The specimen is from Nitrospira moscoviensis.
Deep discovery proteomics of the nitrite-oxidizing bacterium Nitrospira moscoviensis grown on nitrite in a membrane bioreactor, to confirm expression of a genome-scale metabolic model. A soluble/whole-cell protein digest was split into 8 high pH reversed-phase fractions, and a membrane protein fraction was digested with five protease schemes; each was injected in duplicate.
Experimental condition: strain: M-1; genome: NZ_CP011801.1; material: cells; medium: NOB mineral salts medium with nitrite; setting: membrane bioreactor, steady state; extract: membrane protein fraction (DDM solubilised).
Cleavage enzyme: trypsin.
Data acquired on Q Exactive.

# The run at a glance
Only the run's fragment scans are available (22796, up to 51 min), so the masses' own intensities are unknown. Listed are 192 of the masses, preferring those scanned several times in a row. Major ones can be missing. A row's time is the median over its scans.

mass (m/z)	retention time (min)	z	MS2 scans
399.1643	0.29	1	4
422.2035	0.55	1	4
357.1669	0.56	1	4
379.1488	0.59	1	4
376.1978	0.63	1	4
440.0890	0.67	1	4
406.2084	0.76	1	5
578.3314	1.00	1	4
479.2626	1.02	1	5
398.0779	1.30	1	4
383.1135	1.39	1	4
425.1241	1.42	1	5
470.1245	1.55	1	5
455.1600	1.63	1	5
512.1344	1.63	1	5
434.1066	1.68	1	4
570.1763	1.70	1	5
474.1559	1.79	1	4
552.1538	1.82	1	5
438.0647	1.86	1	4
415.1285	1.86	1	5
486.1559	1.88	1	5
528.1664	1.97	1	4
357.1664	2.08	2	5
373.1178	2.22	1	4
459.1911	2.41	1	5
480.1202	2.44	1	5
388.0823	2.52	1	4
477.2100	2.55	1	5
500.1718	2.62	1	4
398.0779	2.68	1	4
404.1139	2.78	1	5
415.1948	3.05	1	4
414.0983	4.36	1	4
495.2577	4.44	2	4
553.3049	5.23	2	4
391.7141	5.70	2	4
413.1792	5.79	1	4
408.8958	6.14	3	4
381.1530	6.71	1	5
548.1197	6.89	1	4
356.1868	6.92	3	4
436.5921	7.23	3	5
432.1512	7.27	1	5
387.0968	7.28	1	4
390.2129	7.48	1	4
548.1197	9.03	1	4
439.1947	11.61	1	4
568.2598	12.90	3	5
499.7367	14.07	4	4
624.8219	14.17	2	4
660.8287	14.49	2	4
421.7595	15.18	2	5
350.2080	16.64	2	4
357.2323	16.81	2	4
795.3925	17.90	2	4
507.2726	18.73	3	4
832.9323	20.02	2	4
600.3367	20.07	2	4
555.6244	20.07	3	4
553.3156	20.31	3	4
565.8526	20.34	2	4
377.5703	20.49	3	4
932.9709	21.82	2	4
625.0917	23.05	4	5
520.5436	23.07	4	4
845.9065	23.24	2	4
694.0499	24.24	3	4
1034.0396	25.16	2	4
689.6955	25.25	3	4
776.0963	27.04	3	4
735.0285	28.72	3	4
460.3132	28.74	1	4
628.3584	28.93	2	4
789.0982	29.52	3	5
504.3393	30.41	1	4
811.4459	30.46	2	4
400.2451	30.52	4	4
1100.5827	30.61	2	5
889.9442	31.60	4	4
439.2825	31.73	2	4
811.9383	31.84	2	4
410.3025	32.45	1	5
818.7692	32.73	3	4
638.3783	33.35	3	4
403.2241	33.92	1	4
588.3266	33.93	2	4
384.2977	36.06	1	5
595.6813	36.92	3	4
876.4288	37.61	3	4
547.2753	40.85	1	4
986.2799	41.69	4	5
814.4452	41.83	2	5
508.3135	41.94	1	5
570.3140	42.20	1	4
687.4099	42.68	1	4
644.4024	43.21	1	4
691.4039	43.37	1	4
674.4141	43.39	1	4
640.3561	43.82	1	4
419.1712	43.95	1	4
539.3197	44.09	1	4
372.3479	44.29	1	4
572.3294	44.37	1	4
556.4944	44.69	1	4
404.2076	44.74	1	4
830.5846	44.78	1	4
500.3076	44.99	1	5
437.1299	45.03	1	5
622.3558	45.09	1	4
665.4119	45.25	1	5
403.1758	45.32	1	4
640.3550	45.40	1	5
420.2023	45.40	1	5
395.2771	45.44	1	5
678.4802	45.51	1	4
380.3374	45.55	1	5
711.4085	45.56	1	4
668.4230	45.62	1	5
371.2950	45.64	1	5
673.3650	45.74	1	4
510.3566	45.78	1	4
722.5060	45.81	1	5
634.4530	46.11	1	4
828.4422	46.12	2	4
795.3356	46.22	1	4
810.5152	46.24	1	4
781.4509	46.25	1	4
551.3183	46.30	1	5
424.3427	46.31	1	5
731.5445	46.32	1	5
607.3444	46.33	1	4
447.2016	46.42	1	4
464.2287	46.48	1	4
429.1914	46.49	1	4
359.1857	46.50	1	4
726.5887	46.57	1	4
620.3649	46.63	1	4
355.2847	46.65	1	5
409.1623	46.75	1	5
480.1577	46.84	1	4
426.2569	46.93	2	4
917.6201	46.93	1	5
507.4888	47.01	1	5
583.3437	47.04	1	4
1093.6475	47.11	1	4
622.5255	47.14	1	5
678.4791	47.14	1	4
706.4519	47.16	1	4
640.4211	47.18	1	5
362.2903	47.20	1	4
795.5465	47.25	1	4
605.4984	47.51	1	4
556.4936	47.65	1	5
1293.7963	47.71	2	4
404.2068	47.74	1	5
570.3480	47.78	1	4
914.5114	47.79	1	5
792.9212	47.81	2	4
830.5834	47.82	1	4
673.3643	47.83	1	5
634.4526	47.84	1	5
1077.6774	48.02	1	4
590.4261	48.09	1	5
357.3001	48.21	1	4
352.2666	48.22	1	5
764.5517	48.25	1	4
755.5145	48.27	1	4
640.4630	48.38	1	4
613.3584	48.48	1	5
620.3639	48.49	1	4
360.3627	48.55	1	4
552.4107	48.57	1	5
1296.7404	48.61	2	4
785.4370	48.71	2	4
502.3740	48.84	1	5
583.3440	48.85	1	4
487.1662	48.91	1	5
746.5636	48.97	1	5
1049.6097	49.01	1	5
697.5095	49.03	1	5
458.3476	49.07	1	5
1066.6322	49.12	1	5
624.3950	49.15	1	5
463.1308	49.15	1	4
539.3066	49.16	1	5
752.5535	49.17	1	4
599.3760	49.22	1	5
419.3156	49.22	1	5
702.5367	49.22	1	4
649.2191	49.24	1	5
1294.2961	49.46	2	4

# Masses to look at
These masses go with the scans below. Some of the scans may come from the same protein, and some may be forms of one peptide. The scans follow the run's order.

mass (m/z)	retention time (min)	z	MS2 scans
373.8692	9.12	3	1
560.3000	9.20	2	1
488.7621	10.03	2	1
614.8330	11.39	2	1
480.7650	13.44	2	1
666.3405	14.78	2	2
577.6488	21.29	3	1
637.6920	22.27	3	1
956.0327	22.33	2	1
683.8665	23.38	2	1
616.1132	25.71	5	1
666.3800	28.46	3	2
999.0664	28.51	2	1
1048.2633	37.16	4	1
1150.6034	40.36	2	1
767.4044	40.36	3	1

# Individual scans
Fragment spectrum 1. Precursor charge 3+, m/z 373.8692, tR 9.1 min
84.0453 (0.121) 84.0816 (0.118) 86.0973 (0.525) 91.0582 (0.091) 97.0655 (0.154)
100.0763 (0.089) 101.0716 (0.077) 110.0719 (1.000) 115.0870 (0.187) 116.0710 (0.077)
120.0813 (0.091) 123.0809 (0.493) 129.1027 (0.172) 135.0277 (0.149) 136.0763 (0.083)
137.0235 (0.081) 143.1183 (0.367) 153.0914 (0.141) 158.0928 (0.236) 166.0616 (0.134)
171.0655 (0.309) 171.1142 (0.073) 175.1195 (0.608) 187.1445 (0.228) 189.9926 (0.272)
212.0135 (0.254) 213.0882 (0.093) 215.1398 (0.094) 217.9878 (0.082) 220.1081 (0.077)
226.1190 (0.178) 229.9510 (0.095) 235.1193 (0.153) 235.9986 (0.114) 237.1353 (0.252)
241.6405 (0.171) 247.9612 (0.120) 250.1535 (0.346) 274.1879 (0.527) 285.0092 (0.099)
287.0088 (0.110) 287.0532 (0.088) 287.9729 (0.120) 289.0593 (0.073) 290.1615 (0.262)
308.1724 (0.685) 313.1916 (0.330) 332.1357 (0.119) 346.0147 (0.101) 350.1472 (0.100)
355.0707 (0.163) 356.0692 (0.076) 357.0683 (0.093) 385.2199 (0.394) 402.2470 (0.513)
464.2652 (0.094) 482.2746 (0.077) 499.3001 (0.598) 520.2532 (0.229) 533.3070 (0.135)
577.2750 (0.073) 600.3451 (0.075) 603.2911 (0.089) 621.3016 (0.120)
Ions assigned:
175.1195,y1
274.1879,y2
402.2470,y3
499.3001,y4
250.1535,y4(2+)
600.3451,y5
171.1142,b2
308.1724,b3
520.2532,b5
621.3016,b6
158.0928,y1-NH3
385.2199,y3-NH3
482.2746,y4-NH3
241.6405,y4-NH3(2+)
290.1615,b3-H2O
603.2911,b6-H2O
143.1183,a2
213.0882,internal PD
226.1190,internal PQ
235.1193,internal HP
237.1353,internal VH
350.1472,internal HPD
84.0453,immonium Q-NH3
101.0716,immonium Q
110.0719,immonium H
Candidates:
- AVHPDTPQVR	secure, 99%
From: 50S ribosomal protein L30 (rpmD, A0A0K2GAL7)

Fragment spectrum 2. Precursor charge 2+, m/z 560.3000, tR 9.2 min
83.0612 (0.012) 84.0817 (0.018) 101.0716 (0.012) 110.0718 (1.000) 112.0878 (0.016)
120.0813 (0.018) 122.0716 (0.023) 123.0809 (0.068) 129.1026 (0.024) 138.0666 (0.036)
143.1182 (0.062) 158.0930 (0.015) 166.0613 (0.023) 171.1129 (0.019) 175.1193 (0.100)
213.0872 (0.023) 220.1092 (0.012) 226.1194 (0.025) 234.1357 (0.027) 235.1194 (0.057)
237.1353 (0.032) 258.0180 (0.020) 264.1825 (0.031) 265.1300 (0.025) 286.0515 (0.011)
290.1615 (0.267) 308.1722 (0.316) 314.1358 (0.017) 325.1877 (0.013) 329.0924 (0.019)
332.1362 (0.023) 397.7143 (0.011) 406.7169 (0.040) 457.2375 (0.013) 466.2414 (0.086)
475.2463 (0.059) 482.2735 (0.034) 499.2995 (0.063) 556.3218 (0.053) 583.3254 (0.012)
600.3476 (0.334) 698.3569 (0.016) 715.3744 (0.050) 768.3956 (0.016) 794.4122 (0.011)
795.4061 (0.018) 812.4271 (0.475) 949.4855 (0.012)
The same neutral mass as scan 1, in a different charge state and at about the same time. The peaks in common include scan 1's b2, b3, y1, y4 and y5.
Ions assigned:
175.1193,y1
499.2995,y4
600.3476,y5
715.3744,y6
812.4271,y7
406.7169,y7(2+)
949.4855,y8
475.2463,y8(2+)
171.1129,b2
308.1722,b3
158.0930,y1-NH3
482.2735,y4-NH3
583.3254,y5-NH3
794.4122,y7-H2O
795.4061,y7-NH3
397.7143,y7-H2O(2+)
466.2414,y8-H2O(2+)
290.1615,b3-H2O
143.1182,a2
213.0872,internal PD
226.1194,internal PQ
235.1194,internal HP
237.1353,internal VH
314.1358,internal PDT
325.1877,internal PQV
101.0716,immonium Q
110.0718,immonium H
112.0878,immonium R-NH3
Candidates:
- AVHPDTPQVR	secure, 99%
From: 50S ribosomal protein L30 (rpmD, A0A0K2GAL7)

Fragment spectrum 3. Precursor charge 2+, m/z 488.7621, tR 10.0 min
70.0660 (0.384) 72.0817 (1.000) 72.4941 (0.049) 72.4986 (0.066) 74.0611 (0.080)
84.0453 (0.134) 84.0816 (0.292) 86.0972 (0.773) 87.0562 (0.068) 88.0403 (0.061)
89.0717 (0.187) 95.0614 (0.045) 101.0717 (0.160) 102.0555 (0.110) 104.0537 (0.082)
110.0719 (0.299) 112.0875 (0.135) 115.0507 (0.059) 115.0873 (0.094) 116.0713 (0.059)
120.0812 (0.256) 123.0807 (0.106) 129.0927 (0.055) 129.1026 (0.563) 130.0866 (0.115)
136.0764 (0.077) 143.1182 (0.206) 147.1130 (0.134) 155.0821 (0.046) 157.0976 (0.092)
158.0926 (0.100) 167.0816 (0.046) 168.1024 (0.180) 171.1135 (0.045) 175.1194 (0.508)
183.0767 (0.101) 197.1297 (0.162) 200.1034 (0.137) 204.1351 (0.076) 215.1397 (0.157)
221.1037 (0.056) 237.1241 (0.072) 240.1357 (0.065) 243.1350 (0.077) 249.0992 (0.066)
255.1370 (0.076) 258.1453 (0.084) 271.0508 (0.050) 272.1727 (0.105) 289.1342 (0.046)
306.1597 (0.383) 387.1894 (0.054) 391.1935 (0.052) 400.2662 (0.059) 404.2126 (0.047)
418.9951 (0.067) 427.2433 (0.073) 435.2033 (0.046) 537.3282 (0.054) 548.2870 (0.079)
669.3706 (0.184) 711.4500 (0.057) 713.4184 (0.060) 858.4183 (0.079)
Ions assigned:
147.1130,y1
404.2126,y3
200.1034,b2
129.1026,y1-H2O
130.0866,y1-NH3
258.1453,y2-H2O
387.1894,y3-NH3
713.4184,y6-CH4SO
183.0767,b2-NH3
84.0453,immonium E-H2O
84.0816,immonium K-NH3
86.0972,immonium L/I
101.0717,immonium Q
102.0555,immonium E
104.0537,immonium M
Candidates:
- AQM[+15.9949]LLQEK	probable, 90%
From: Putative Heavy metal efflux system, membrane fusion protein (NITMOv2_2615, A0A0K2GDK0)

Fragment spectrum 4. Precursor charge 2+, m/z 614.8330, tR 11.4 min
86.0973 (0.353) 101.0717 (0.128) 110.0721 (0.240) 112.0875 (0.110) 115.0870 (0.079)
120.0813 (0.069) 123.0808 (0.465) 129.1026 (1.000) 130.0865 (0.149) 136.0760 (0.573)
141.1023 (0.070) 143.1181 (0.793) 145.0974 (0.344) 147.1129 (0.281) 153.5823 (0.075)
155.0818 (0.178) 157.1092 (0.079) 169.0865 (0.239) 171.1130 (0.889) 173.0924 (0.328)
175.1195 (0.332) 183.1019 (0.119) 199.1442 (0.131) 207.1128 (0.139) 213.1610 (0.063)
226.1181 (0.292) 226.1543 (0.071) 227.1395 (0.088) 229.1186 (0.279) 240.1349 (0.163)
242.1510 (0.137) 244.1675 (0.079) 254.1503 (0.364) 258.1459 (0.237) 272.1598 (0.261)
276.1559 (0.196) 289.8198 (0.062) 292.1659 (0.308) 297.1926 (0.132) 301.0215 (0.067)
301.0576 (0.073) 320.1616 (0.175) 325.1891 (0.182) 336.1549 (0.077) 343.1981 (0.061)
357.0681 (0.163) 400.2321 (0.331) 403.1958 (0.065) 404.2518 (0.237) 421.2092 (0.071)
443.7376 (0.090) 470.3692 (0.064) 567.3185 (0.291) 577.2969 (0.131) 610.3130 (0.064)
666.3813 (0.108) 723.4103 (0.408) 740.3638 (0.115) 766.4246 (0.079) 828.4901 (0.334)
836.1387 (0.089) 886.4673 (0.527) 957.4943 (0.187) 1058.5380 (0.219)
Ions assigned:
147.1129,y1
276.1559,y2
404.2518,y3
567.3185,y4
666.3813,y5
723.4103,y6
886.4673,y7
443.7376,y7(2+)
957.4943,y8
1058.5380,y9
171.1130,b2
272.1598,b3
343.1981,b4
129.1026,y1-H2O
130.0865,y1-NH3
258.1459,y2-H2O
254.1503,b3-H2O
325.1891,b4-H2O
143.1181,a2
244.1675,a3
145.0974,internal AT-CO
155.0818,internal AT-H2O
173.0924,internal AT
292.1659,internal YK
320.1616,internal YGV
336.1549,internal TAY
403.1958,internal YKE-H2O
421.2092,internal YKE
136.0760,immonium Y
Candidates:
- VATAYGVYKEK	secure, 99%
From: thioredoxin-dependent peroxiredoxin (bcp, A0A0K2GAH9)

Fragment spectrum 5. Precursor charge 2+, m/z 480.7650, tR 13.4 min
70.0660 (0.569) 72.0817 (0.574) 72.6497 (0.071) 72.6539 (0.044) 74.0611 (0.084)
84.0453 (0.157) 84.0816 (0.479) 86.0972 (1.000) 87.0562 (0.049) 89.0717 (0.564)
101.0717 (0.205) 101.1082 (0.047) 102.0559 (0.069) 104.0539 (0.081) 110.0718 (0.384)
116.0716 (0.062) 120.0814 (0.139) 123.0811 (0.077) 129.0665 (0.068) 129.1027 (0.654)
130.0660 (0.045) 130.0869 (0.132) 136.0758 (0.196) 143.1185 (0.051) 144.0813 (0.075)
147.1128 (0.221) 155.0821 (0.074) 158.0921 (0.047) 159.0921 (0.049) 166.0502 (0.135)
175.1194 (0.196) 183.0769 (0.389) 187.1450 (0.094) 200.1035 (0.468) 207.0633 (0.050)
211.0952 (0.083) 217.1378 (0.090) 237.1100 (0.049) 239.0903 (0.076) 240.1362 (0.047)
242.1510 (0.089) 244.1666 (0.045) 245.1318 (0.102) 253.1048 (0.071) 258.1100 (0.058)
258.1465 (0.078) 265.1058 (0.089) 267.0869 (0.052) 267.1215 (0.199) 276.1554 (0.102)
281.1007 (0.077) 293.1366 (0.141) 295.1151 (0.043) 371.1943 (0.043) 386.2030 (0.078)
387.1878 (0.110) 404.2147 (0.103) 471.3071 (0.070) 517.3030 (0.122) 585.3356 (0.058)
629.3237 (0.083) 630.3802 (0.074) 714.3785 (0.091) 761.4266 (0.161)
Against scan 3, the neutral mass is about 15.99 Da lighter. The peaks in common include that scan's b2, y1 and y3.
Ions assigned:
147.1128,y1
276.1554,y2
404.2147,y3
517.3030,y4
630.3802,y5
761.4266,y6
200.1035,b2
129.1027,y1-H2O
130.0869,y1-NH3
258.1465,y2-H2O
386.2030,y3-H2O
387.1878,y3-NH3
183.0769,b2-NH3
371.1943,internal LQE
84.0453,immonium E-H2O
84.0816,immonium K-NH3
86.0972,immonium L/I
101.0717,immonium Q
101.1082,immonium K
102.0559,immonium E
104.0539,immonium M
Candidates:
- AQMLLQEK	secure, 99%
From: Putative Heavy metal efflux system, membrane fusion protein (NITMOv2_2615, A0A0K2GDK0)

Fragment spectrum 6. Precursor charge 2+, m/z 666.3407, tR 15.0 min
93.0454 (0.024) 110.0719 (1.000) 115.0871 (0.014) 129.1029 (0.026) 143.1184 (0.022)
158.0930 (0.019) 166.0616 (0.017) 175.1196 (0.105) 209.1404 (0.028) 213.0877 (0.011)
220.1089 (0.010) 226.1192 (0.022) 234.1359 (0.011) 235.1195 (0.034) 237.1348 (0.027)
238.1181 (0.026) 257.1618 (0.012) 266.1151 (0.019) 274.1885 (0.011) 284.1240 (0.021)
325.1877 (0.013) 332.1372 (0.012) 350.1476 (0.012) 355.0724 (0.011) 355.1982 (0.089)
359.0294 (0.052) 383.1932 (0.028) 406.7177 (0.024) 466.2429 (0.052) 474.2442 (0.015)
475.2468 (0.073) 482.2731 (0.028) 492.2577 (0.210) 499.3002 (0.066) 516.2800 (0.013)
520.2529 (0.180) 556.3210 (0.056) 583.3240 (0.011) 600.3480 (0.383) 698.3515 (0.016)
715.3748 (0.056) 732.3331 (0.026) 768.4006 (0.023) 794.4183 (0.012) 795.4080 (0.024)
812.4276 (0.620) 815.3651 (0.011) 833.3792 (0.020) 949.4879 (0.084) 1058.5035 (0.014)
Compared with scan 1, the neutral mass is about 212.08 Da heavier. The peaks in common include that scan's y1, y2, y4 and y5. Shifted by that mass: scan 1's b2 to 383.1932 (b4 here), b3 to 520.2529 (b5 here), b5 to 732.3331 (b7 here), b6 to 833.3792 (b8 here).
Ions assigned:
175.1196,y1
274.1885,y2
499.3002,y4
600.3480,y5
715.3748,y6
812.4276,y7
406.7177,y7(2+)
949.4879,y8
475.2468,y8(2+)
213.0877,b2
284.1240,b3
383.1932,b4
520.2529,b5
732.3331,b7
833.3792,b8
158.0930,y1-NH3
257.1618,y2-NH3
482.2731,y4-NH3
583.3240,y5-NH3
698.3515,y6-NH3
794.4183,y7-H2O
795.4080,y7-NH3
466.2429,y8-H2O(2+)
266.1151,b3-H2O
815.3651,b8-H2O
355.1982,a4
492.2577,a5
209.1404,internal VH-CO
226.1192,internal PQ
235.1195,internal HP
237.1348,internal VH
325.1877,internal PQV
350.1476,internal HPD
110.0719,immonium H
Candidates:
- [-17.0265]-QTAVHPDTPQVR	secure, 99%
From: 50S ribosomal protein L30 (rpmD, A0A0K2GAL7)

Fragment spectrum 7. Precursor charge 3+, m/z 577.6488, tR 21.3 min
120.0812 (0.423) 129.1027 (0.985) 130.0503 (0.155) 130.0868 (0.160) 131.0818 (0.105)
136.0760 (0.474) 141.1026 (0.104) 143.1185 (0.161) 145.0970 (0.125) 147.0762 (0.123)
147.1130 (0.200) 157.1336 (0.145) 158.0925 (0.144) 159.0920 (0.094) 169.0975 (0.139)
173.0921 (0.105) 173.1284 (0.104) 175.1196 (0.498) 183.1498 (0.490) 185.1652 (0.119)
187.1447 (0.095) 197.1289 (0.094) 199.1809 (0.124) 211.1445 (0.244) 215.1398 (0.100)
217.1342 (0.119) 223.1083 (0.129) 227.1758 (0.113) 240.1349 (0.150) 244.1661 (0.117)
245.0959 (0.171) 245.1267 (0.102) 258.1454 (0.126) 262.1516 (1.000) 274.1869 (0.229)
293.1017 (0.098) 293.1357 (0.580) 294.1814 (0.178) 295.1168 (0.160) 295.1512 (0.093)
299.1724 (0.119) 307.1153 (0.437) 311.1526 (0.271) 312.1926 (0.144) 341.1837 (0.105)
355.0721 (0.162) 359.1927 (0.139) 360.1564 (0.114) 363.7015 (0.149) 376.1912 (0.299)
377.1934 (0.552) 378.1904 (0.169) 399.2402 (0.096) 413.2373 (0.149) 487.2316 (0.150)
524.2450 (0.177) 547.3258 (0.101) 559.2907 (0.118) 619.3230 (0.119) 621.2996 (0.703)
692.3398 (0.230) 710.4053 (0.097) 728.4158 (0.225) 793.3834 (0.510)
Ions assigned:
175.1196,y1
262.1516,y2
524.2450,y4
621.2996,y5
311.1526,y5(2+)
692.3398,y6
793.3834,y7
728.4158,b6
413.2373,b7(2+)
158.0925,y1-NH3
245.1267,y2-NH3
360.1564,y3-NH3
710.4053,b6-H2O
294.1814,internal PIT-H2O
312.1926,internal PIT
487.2316,internal HSYV
120.0812,immonium F
136.0760,immonium Y
Candidates:
- KIHSYVPITAPFDSR	secure, 99%
From: Putative Heavy metal efflux system, membrane fusion protein (NITMOv2_2615, A0A0K2GDK0)

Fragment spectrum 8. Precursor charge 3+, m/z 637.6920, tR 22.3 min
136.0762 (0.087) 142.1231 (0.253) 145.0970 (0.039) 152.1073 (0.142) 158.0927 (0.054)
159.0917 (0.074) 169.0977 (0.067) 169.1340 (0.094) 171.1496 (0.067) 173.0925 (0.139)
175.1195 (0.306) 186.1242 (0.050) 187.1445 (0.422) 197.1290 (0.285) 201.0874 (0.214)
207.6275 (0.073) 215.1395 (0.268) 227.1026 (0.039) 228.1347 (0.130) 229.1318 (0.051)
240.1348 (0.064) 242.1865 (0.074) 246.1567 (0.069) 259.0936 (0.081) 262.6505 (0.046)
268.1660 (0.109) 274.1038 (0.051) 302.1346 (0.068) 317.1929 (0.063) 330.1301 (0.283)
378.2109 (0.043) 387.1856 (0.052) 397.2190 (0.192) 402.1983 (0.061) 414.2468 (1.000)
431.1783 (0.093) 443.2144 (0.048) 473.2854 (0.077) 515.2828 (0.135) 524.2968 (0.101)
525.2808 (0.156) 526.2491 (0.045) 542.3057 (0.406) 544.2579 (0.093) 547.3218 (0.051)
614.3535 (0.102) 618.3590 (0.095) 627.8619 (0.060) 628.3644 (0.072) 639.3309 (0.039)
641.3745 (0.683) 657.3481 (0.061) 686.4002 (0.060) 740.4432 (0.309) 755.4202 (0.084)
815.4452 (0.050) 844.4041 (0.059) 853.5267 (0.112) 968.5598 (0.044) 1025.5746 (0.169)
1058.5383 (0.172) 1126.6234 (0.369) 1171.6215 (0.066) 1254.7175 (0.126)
Ions assigned:
175.1195,y1
246.1567,y2
317.1929,y3
414.2468,y4
207.6275,y4(2+)
542.3057,y5
641.3745,y6
740.4432,y7
853.5267,y8
968.5598,y9
1025.5746,y10
1126.6234,y11
1254.7175,y12
627.8619,y12(2+)
215.1395,b2
544.2579,b5
657.3481,b6
1058.5383,b10
1171.6215,b11
158.0927,y1-NH3
229.1318,y2-NH3
397.2190,y4-NH3
525.2808,y5-NH3
197.1290,b2-H2O
268.1660,b3-H2O
526.2491,b5-H2O
639.3309,b6-H2O
187.1445,a2
145.0970,internal TA-CO
169.0977,internal PA
173.0925,internal TA
201.0874,internal AE
228.1347,internal VQ
240.1348,internal PAA
242.1865,internal IK
259.0936,internal EE
274.1038,internal TGD
302.1346,internal TAE
330.1301,internal AEE
387.1856,internal TGDI
402.1983,internal KTGD
431.1783,internal TAEE
443.2144,internal AEEI
628.3644,y12(2+)+i
Candidates:
- LTAEEIKTGDIVVQPAAR	secure, 99%
From: Putative Heavy metal efflux system, membrane fusion protein (NITMOv2_2615, A0A0K2GDK0)

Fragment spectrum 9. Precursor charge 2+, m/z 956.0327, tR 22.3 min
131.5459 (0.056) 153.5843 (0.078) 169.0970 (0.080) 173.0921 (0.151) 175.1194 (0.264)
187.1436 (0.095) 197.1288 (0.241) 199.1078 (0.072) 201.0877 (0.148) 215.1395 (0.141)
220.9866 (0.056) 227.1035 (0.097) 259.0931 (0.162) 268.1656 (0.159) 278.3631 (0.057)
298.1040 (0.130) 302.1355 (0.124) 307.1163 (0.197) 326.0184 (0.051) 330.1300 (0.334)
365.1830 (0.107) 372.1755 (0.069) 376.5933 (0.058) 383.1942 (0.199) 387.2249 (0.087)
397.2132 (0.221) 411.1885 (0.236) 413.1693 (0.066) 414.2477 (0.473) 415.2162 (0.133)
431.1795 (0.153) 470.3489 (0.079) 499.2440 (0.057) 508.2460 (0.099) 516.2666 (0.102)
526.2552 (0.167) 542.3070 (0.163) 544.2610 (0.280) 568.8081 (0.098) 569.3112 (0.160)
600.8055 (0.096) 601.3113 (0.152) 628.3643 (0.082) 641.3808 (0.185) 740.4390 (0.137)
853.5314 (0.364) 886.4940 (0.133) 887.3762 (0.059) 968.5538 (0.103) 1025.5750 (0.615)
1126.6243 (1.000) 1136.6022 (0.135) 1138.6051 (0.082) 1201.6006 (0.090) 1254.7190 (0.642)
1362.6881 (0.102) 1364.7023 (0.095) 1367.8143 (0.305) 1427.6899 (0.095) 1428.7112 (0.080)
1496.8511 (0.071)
The same neutral mass as scan 8, at another charge and at about the same time. Shared peaks include that scan's y5, y6, y7, y8, y9, y10, y11 and y12.
Ions assigned:
175.1194,y1
414.2477,y4
542.3070,y5
641.3808,y6
740.4390,y7
853.5314,y8
968.5538,y9
1025.5750,y10
1126.6243,y11
1254.7190,y12
1367.8143,y13
1496.8511,y14
215.1395,b2
415.2162,b4
544.2610,b5
886.4940,b8
197.1288,b2-H2O
268.1656,b3-H2O
397.2132,b4-H2O
526.2552,b5-H2O
187.1436,a2
387.2249,a4
516.2666,a5
169.0970,internal PA
173.0921,internal TA
201.0877,internal AE
259.0931,internal EE
302.1355,internal TAE
330.1300,internal AEE
372.1755,internal EEI
431.1795,internal TAEE
Candidates:
- LTAEEIKTGDIVVQPAAR	secure, 99%
From: Putative Heavy metal efflux system, membrane fusion protein (NITMOv2_2615, A0A0K2GDK0)

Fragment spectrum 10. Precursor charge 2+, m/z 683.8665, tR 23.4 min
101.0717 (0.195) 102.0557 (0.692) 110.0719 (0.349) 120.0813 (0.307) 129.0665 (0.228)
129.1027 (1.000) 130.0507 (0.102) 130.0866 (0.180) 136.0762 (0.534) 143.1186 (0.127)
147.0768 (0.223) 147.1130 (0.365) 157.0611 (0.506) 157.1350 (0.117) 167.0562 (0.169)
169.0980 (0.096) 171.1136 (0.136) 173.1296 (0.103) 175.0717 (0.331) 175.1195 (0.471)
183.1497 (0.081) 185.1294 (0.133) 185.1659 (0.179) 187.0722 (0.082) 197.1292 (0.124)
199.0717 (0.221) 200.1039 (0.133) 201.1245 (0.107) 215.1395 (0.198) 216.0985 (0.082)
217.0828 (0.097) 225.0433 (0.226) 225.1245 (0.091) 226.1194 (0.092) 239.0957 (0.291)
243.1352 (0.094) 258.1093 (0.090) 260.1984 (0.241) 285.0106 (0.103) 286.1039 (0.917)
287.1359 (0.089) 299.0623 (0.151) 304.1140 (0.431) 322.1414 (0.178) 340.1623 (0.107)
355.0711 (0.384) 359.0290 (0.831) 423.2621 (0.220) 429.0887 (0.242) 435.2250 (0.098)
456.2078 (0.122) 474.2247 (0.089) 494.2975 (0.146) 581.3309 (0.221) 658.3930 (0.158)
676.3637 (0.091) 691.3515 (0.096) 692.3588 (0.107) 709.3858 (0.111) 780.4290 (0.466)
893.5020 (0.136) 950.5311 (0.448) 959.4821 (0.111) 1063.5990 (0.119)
Ions assigned:
147.1130,y1
260.1984,y2
423.2621,y3
494.2975,y4
581.3309,y5
709.3858,y6
780.4290,y7
893.5020,y8
950.5311,y9
1063.5990,y10
175.0717,b2
304.1140,b3
474.2247,b5
129.1027,y1-H2O
130.0866,y1-NH3
692.3588,y6-NH3
157.0611,b2-H2O
286.1039,b3-H2O
456.2078,b5-H2O
147.0768,a2
287.1359,internal AQS
322.1414,internal SAY
435.2250,internal SAYL
101.0717,immonium Q
102.0557,immonium E
136.0762,immonium Y
Candidates:
- SSELGIAQSAYLK	secure, 99%
From: Putative Heavy metal efflux system, membrane fusion protein (NITMOv2_2615, A0A0K2GDK0)

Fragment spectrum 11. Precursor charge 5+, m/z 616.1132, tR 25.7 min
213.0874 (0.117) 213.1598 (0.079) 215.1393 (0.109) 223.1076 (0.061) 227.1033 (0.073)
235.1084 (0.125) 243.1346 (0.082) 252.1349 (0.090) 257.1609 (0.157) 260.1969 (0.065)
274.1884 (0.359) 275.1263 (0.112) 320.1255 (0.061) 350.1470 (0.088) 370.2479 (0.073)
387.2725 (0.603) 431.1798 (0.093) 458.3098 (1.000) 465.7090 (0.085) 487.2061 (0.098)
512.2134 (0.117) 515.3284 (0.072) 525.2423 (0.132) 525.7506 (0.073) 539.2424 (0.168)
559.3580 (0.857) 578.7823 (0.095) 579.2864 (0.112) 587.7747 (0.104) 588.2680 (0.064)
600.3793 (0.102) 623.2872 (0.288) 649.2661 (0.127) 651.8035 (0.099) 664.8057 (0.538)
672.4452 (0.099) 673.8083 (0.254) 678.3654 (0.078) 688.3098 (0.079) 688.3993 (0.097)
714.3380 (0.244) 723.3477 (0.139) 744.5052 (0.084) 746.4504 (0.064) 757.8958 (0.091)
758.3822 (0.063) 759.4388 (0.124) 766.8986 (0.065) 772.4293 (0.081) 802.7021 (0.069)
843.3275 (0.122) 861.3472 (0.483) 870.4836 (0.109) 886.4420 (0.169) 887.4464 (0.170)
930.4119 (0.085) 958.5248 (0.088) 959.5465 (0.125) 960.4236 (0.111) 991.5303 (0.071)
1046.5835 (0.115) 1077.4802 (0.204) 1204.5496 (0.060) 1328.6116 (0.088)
Ions assigned:
274.1884,y2
387.2725,y3
458.3098,y4
559.3580,y5
672.4452,y6
959.5465,y9
1046.5835,y10
766.8986,y14(2+)
320.1255,b3
930.4119,b8
465.7090,b8(2+)
1077.4802,b9
539.2424,b9(2+)
587.7747,b10(2+)
623.2872,b11(2+)
673.8083,b12(2+)
723.3477,b13(2+)
257.1609,y2-NH3
370.2479,y3-NH3
757.8958,y14-H2O(2+)
758.3822,y14-NH3(2+)
991.5303,y19-H2O(2+)
1328.6116,b12-H2O
664.8057,b12-H2O(2+)
714.3380,b13-H2O(2+)
213.0874,internal PD
213.1598,internal LV
215.1393,internal IT
275.1263,internal HH
350.1470,internal PDH
487.2061,internal PDHH
Candidates:
- GDFTTHRDFPATVVPDHHSTADITALVR	secure, 99%
From: Putative Heavy metal efflux system, membrane fusion protein (NITMOv2_2615, A0A0K2GDK0)

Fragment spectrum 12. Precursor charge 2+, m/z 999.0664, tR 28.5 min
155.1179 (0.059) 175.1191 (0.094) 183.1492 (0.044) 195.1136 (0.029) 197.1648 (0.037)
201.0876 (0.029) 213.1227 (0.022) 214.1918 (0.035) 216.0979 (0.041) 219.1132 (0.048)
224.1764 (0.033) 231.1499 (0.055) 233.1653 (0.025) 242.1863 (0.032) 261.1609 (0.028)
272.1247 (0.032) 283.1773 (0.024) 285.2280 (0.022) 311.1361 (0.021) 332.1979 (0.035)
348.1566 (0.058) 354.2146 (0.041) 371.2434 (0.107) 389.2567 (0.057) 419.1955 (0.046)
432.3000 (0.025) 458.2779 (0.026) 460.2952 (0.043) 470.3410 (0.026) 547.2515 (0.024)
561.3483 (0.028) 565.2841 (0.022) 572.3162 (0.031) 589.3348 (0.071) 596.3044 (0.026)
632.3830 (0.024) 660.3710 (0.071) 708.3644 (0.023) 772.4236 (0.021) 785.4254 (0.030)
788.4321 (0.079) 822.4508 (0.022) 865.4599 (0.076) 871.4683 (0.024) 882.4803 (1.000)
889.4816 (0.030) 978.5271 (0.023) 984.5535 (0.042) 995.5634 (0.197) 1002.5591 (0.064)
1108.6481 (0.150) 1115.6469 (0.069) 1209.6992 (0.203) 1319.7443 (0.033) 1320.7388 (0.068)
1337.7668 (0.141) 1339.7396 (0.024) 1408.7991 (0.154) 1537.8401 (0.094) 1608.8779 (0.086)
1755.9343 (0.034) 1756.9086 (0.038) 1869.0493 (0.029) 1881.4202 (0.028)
Ions assigned:
175.1191,y1
371.2434,y3
458.2779,y4
572.3162,y5
785.4254,y8
882.4803,y9
995.5634,y10
1108.6481,y11
1209.6992,y12
1337.7668,y13
1408.7991,y14
1537.8401,y15
1608.8779,y16
1755.9343,y17
1869.0493,y18
242.1863,b2
389.2567,b3
460.2952,b4
589.3348,b5
660.3710,b6
788.4321,b7
889.4816,b8
1002.5591,b9
1115.6469,b10
354.2146,y3-NH3
865.4599,y9-NH3
978.5271,y10-NH3
1319.7443,y13-H2O
1320.7388,y13-NH3
224.1764,b2-H2O
871.4683,b8-H2O
984.5535,b9-H2O
214.1918,a2
432.3000,a4
201.0876,internal AE
219.1132,internal FA
233.1653,internal LF-CO
261.1609,internal LF
272.1247,internal AEA
332.1979,internal LFA
348.1566,internal FAE
419.1955,internal FAEA
Candidates:
- KLFAEAQTLIPGGVNSPVR	secure, 99%
From: Glutamate-1-semialdehyde 2,1-aminomutase (hemL, A0A0K2GJ57)

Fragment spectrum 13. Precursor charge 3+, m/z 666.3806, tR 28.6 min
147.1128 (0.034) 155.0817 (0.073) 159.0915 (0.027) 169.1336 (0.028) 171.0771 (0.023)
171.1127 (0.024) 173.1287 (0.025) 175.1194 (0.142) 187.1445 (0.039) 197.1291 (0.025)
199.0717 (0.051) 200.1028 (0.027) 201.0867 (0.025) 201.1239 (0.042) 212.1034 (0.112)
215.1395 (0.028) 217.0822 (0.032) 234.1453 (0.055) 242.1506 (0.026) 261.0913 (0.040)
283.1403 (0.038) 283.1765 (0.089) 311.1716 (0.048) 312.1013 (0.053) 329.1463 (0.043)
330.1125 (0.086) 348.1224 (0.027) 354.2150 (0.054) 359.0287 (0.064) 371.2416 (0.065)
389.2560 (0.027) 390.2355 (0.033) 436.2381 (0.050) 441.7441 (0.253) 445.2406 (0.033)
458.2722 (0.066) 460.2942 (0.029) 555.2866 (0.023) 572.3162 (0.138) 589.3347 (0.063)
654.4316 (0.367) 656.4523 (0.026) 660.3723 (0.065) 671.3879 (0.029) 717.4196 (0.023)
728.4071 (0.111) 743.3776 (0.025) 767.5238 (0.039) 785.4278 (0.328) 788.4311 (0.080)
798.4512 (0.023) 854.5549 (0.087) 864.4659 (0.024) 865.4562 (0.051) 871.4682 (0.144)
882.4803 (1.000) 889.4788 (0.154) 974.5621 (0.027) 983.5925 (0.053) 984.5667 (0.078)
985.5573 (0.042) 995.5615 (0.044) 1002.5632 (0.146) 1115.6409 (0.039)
Same neutral mass as scan 12, in a different charge state and at about the same time. Shared peaks include scan 12's b10, y1, y3, y4, y5, y8, y9 and y10.
Ions assigned:
175.1194,y1
371.2416,y3
458.2722,y4
572.3162,y5
671.3879,y6
728.4071,y7
785.4278,y8
882.4803,y9
441.7441,y9(2+)
995.5615,y10
389.2560,b3
460.2942,b4
589.3347,b5
660.3723,b6
788.4311,b7
889.4788,b8
445.2406,b8(2+)
1002.5632,b9
1115.6409,b10
354.2150,y3-NH3
555.2866,y5-NH3
864.4659,y9-H2O
865.4562,y9-NH3
871.4682,b8-H2O
436.2381,b8-H2O(2+)
974.5621,a9
155.0817,internal PG
169.1336,internal PV-CO
187.1445,internal TL-CO
197.1291,internal PV
200.1028,internal AQ
201.0867,internal AE
212.1034,internal PGG
215.1395,internal TL
311.1716,internal PGGV
329.1463,internal EAQ
Candidates:
- KLFAEAQTLIPGGVNSPVR	secure, 99%
From: Glutamate-1-semialdehyde 2,1-aminomutase (hemL, A0A0K2GJ57)

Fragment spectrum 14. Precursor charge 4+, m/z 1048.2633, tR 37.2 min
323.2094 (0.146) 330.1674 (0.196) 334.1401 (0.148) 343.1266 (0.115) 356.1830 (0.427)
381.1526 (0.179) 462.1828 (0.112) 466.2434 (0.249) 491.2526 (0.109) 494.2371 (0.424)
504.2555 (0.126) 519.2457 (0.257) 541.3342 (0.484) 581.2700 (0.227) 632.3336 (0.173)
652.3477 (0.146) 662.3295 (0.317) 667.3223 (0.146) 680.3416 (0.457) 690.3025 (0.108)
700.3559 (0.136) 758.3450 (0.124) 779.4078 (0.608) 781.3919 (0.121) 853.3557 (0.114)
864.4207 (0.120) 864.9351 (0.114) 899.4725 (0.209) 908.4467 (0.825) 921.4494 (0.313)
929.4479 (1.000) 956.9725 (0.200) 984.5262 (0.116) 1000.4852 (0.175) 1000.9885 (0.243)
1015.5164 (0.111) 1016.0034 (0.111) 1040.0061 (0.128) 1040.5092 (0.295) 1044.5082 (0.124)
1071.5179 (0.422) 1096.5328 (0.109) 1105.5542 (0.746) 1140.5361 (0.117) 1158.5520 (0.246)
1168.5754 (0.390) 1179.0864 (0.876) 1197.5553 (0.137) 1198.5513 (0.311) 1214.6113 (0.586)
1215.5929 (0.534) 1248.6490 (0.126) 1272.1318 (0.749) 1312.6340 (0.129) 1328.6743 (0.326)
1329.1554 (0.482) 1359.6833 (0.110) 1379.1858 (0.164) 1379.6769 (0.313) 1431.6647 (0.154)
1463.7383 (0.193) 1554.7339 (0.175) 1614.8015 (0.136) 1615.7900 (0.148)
Ions assigned: none
Candidates: unassigned

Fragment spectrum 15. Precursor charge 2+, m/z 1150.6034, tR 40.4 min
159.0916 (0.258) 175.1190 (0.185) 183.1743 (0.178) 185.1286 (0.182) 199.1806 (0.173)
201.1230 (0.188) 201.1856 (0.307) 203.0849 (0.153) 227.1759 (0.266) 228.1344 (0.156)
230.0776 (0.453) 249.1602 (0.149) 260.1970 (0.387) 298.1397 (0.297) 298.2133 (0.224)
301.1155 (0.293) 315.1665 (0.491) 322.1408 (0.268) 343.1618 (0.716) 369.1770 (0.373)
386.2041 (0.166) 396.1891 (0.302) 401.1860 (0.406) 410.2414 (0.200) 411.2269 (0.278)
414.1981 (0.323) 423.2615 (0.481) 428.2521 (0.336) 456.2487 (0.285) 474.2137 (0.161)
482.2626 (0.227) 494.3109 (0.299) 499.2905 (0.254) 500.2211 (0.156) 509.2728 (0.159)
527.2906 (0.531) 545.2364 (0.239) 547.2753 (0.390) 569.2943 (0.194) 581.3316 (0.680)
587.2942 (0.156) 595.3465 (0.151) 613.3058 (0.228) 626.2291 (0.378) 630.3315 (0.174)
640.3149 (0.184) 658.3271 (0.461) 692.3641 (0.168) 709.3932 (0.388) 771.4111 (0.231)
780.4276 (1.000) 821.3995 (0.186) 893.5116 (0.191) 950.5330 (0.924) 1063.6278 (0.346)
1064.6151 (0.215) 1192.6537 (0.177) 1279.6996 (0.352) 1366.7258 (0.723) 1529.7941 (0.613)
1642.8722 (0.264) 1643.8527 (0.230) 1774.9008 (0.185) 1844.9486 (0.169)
Against scan 10, the neutral mass is about 933.47 Da heavier. The peaks in common include scan 10's y2, y3, y5, y6, y7, y8 and y9.
Ions assigned:
260.1970,y2
423.2615,y3
581.3316,y5
709.3932,y6
780.4276,y7
893.5116,y8
950.5330,y9
1063.6278,y10
1192.6537,y11
1279.6996,y12
1366.7258,y13
1529.7941,y14
1642.8722,y15
1844.9486,y17
230.0776,b3
343.1618,b4
456.2487,b5
527.2906,b6
658.3271,b7
771.4111,b8
692.3641,y6-NH3
509.2728,b6-H2O
640.3149,b7-H2O
315.1665,a4
428.2521,a5
499.2905,a6
630.3315,a7
185.1286,internal LA
199.1806,internal LL-CO
203.0849,internal AM
227.1759,internal LL
298.2133,internal LLA
322.1408,internal SAY
Candidates:
- GGDLLAMLYSSELGIAQSAYLK	secure, 99%
From: Putative Heavy metal efflux system, membrane fusion protein (NITMOv2_2615, A0A0K2GDK0)

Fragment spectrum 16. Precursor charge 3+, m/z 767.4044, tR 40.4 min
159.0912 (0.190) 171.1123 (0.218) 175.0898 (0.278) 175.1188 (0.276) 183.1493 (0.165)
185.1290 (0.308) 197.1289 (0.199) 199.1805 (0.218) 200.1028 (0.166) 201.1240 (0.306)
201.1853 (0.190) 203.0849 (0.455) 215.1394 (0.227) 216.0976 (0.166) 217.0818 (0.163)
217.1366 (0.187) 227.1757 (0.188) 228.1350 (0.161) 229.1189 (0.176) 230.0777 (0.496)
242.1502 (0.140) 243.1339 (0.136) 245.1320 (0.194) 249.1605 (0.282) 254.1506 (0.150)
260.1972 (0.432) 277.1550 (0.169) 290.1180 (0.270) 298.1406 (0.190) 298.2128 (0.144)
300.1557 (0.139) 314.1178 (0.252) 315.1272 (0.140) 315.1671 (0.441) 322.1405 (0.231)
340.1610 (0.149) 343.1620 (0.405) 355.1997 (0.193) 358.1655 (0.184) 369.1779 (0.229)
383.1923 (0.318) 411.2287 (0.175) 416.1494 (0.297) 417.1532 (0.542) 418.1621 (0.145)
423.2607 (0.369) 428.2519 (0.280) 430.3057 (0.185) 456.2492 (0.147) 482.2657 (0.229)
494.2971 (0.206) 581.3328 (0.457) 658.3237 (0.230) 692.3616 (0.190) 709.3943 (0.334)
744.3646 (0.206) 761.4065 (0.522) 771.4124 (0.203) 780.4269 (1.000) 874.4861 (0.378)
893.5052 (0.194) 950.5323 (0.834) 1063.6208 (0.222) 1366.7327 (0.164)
Same neutral mass as scan 15, in a different charge state and at about the same time. Shared peaks include that scan's y3, y5, y6, y7, y8, y9, y10 and y13.
Ions assigned:
260.1972,y2
423.2607,y3
494.2971,y4
581.3328,y5
709.3943,y6
355.1997,y6(2+)
780.4269,y7
893.5052,y8
950.5323,y9
1063.6208,y10
1366.7327,y13
230.0777,b3
343.1620,b4
456.2492,b5
658.3237,b7
771.4124,b8
692.3616,y6-NH3
315.1671,a4
428.2519,a5
761.4065,prec-H2O(3+)
242.1502,internal GIA
298.2128,internal LLA
300.1557,internal ELG
322.1405,internal SAY
Candidates:
- GGDLLAMLYSSELGIAQSAYLK	secure, 99%
From: Putative Heavy metal efflux system, membrane fusion protein (NITMOv2_2615, A0A0K2GDK0)

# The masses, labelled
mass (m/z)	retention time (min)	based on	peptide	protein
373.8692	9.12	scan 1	AVHPDTPQVR	rpmD
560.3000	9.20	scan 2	AVHPDTPQVR	rpmD
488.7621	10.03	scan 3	AQM[+15.9949]LLQEK	Putative Heavy metal efflux system, membrane fusion protein (A0A0K2GDK0)
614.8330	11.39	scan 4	VATAYGVYKEK	bcp
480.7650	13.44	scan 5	AQMLLQEK	Putative Heavy metal efflux system, membrane fusion protein (A0A0K2GDK0)
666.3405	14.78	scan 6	[-17.0265]-QTAVHPDTPQVR	rpmD
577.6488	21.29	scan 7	KIHSYVPITAPFDSR	Putative Heavy metal efflux system, membrane fusion protein (A0A0K2GDK0)
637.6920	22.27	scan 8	LTAEEIKTGDIVVQPAAR	Putative Heavy metal efflux system, membrane fusion protein (A0A0K2GDK0)
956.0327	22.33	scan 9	LTAEEIKTGDIVVQPAAR	Putative Heavy metal efflux system, membrane fusion protein (A0A0K2GDK0)
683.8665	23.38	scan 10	SSELGIAQSAYLK	Putative Heavy metal efflux system, membrane fusion protein (A0A0K2GDK0)
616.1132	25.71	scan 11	GDFTTHRDFPATVVPDHHSTADITALVR	Putative Heavy metal efflux system, membrane fusion protein (A0A0K2GDK0)
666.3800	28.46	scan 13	KLFAEAQTLIPGGVNSPVR	hemL
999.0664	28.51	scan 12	KLFAEAQTLIPGGVNSPVR	hemL
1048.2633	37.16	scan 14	unknown	-
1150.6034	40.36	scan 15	GGDLLAMLYSSELGIAQSAYLK	Putative Heavy metal efflux system, membrane fusion protein (A0A0K2GDK0)
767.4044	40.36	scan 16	GGDLLAMLYSSELGIAQSAYLK	Putative Heavy metal efflux system, membrane fusion protein (A0A0K2GDK0)

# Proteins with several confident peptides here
- Scans 1, 2 and 6: 2 peptides of 50S ribosomal protein L30 (rpmD, A0A0K2GAL7). These scans cover residues 46-57 of its 72 residues.
- Scans 3, 5, 7, 8, 9, 10, 11, 15 and 16: 6 peptides of Putative Heavy metal efflux system, membrane fusion protein (NITMOv2_2615, A0A0K2GDK0). These scans cover residues 90-135, 151-172, 187-194 and 240-254 of its 442 residues.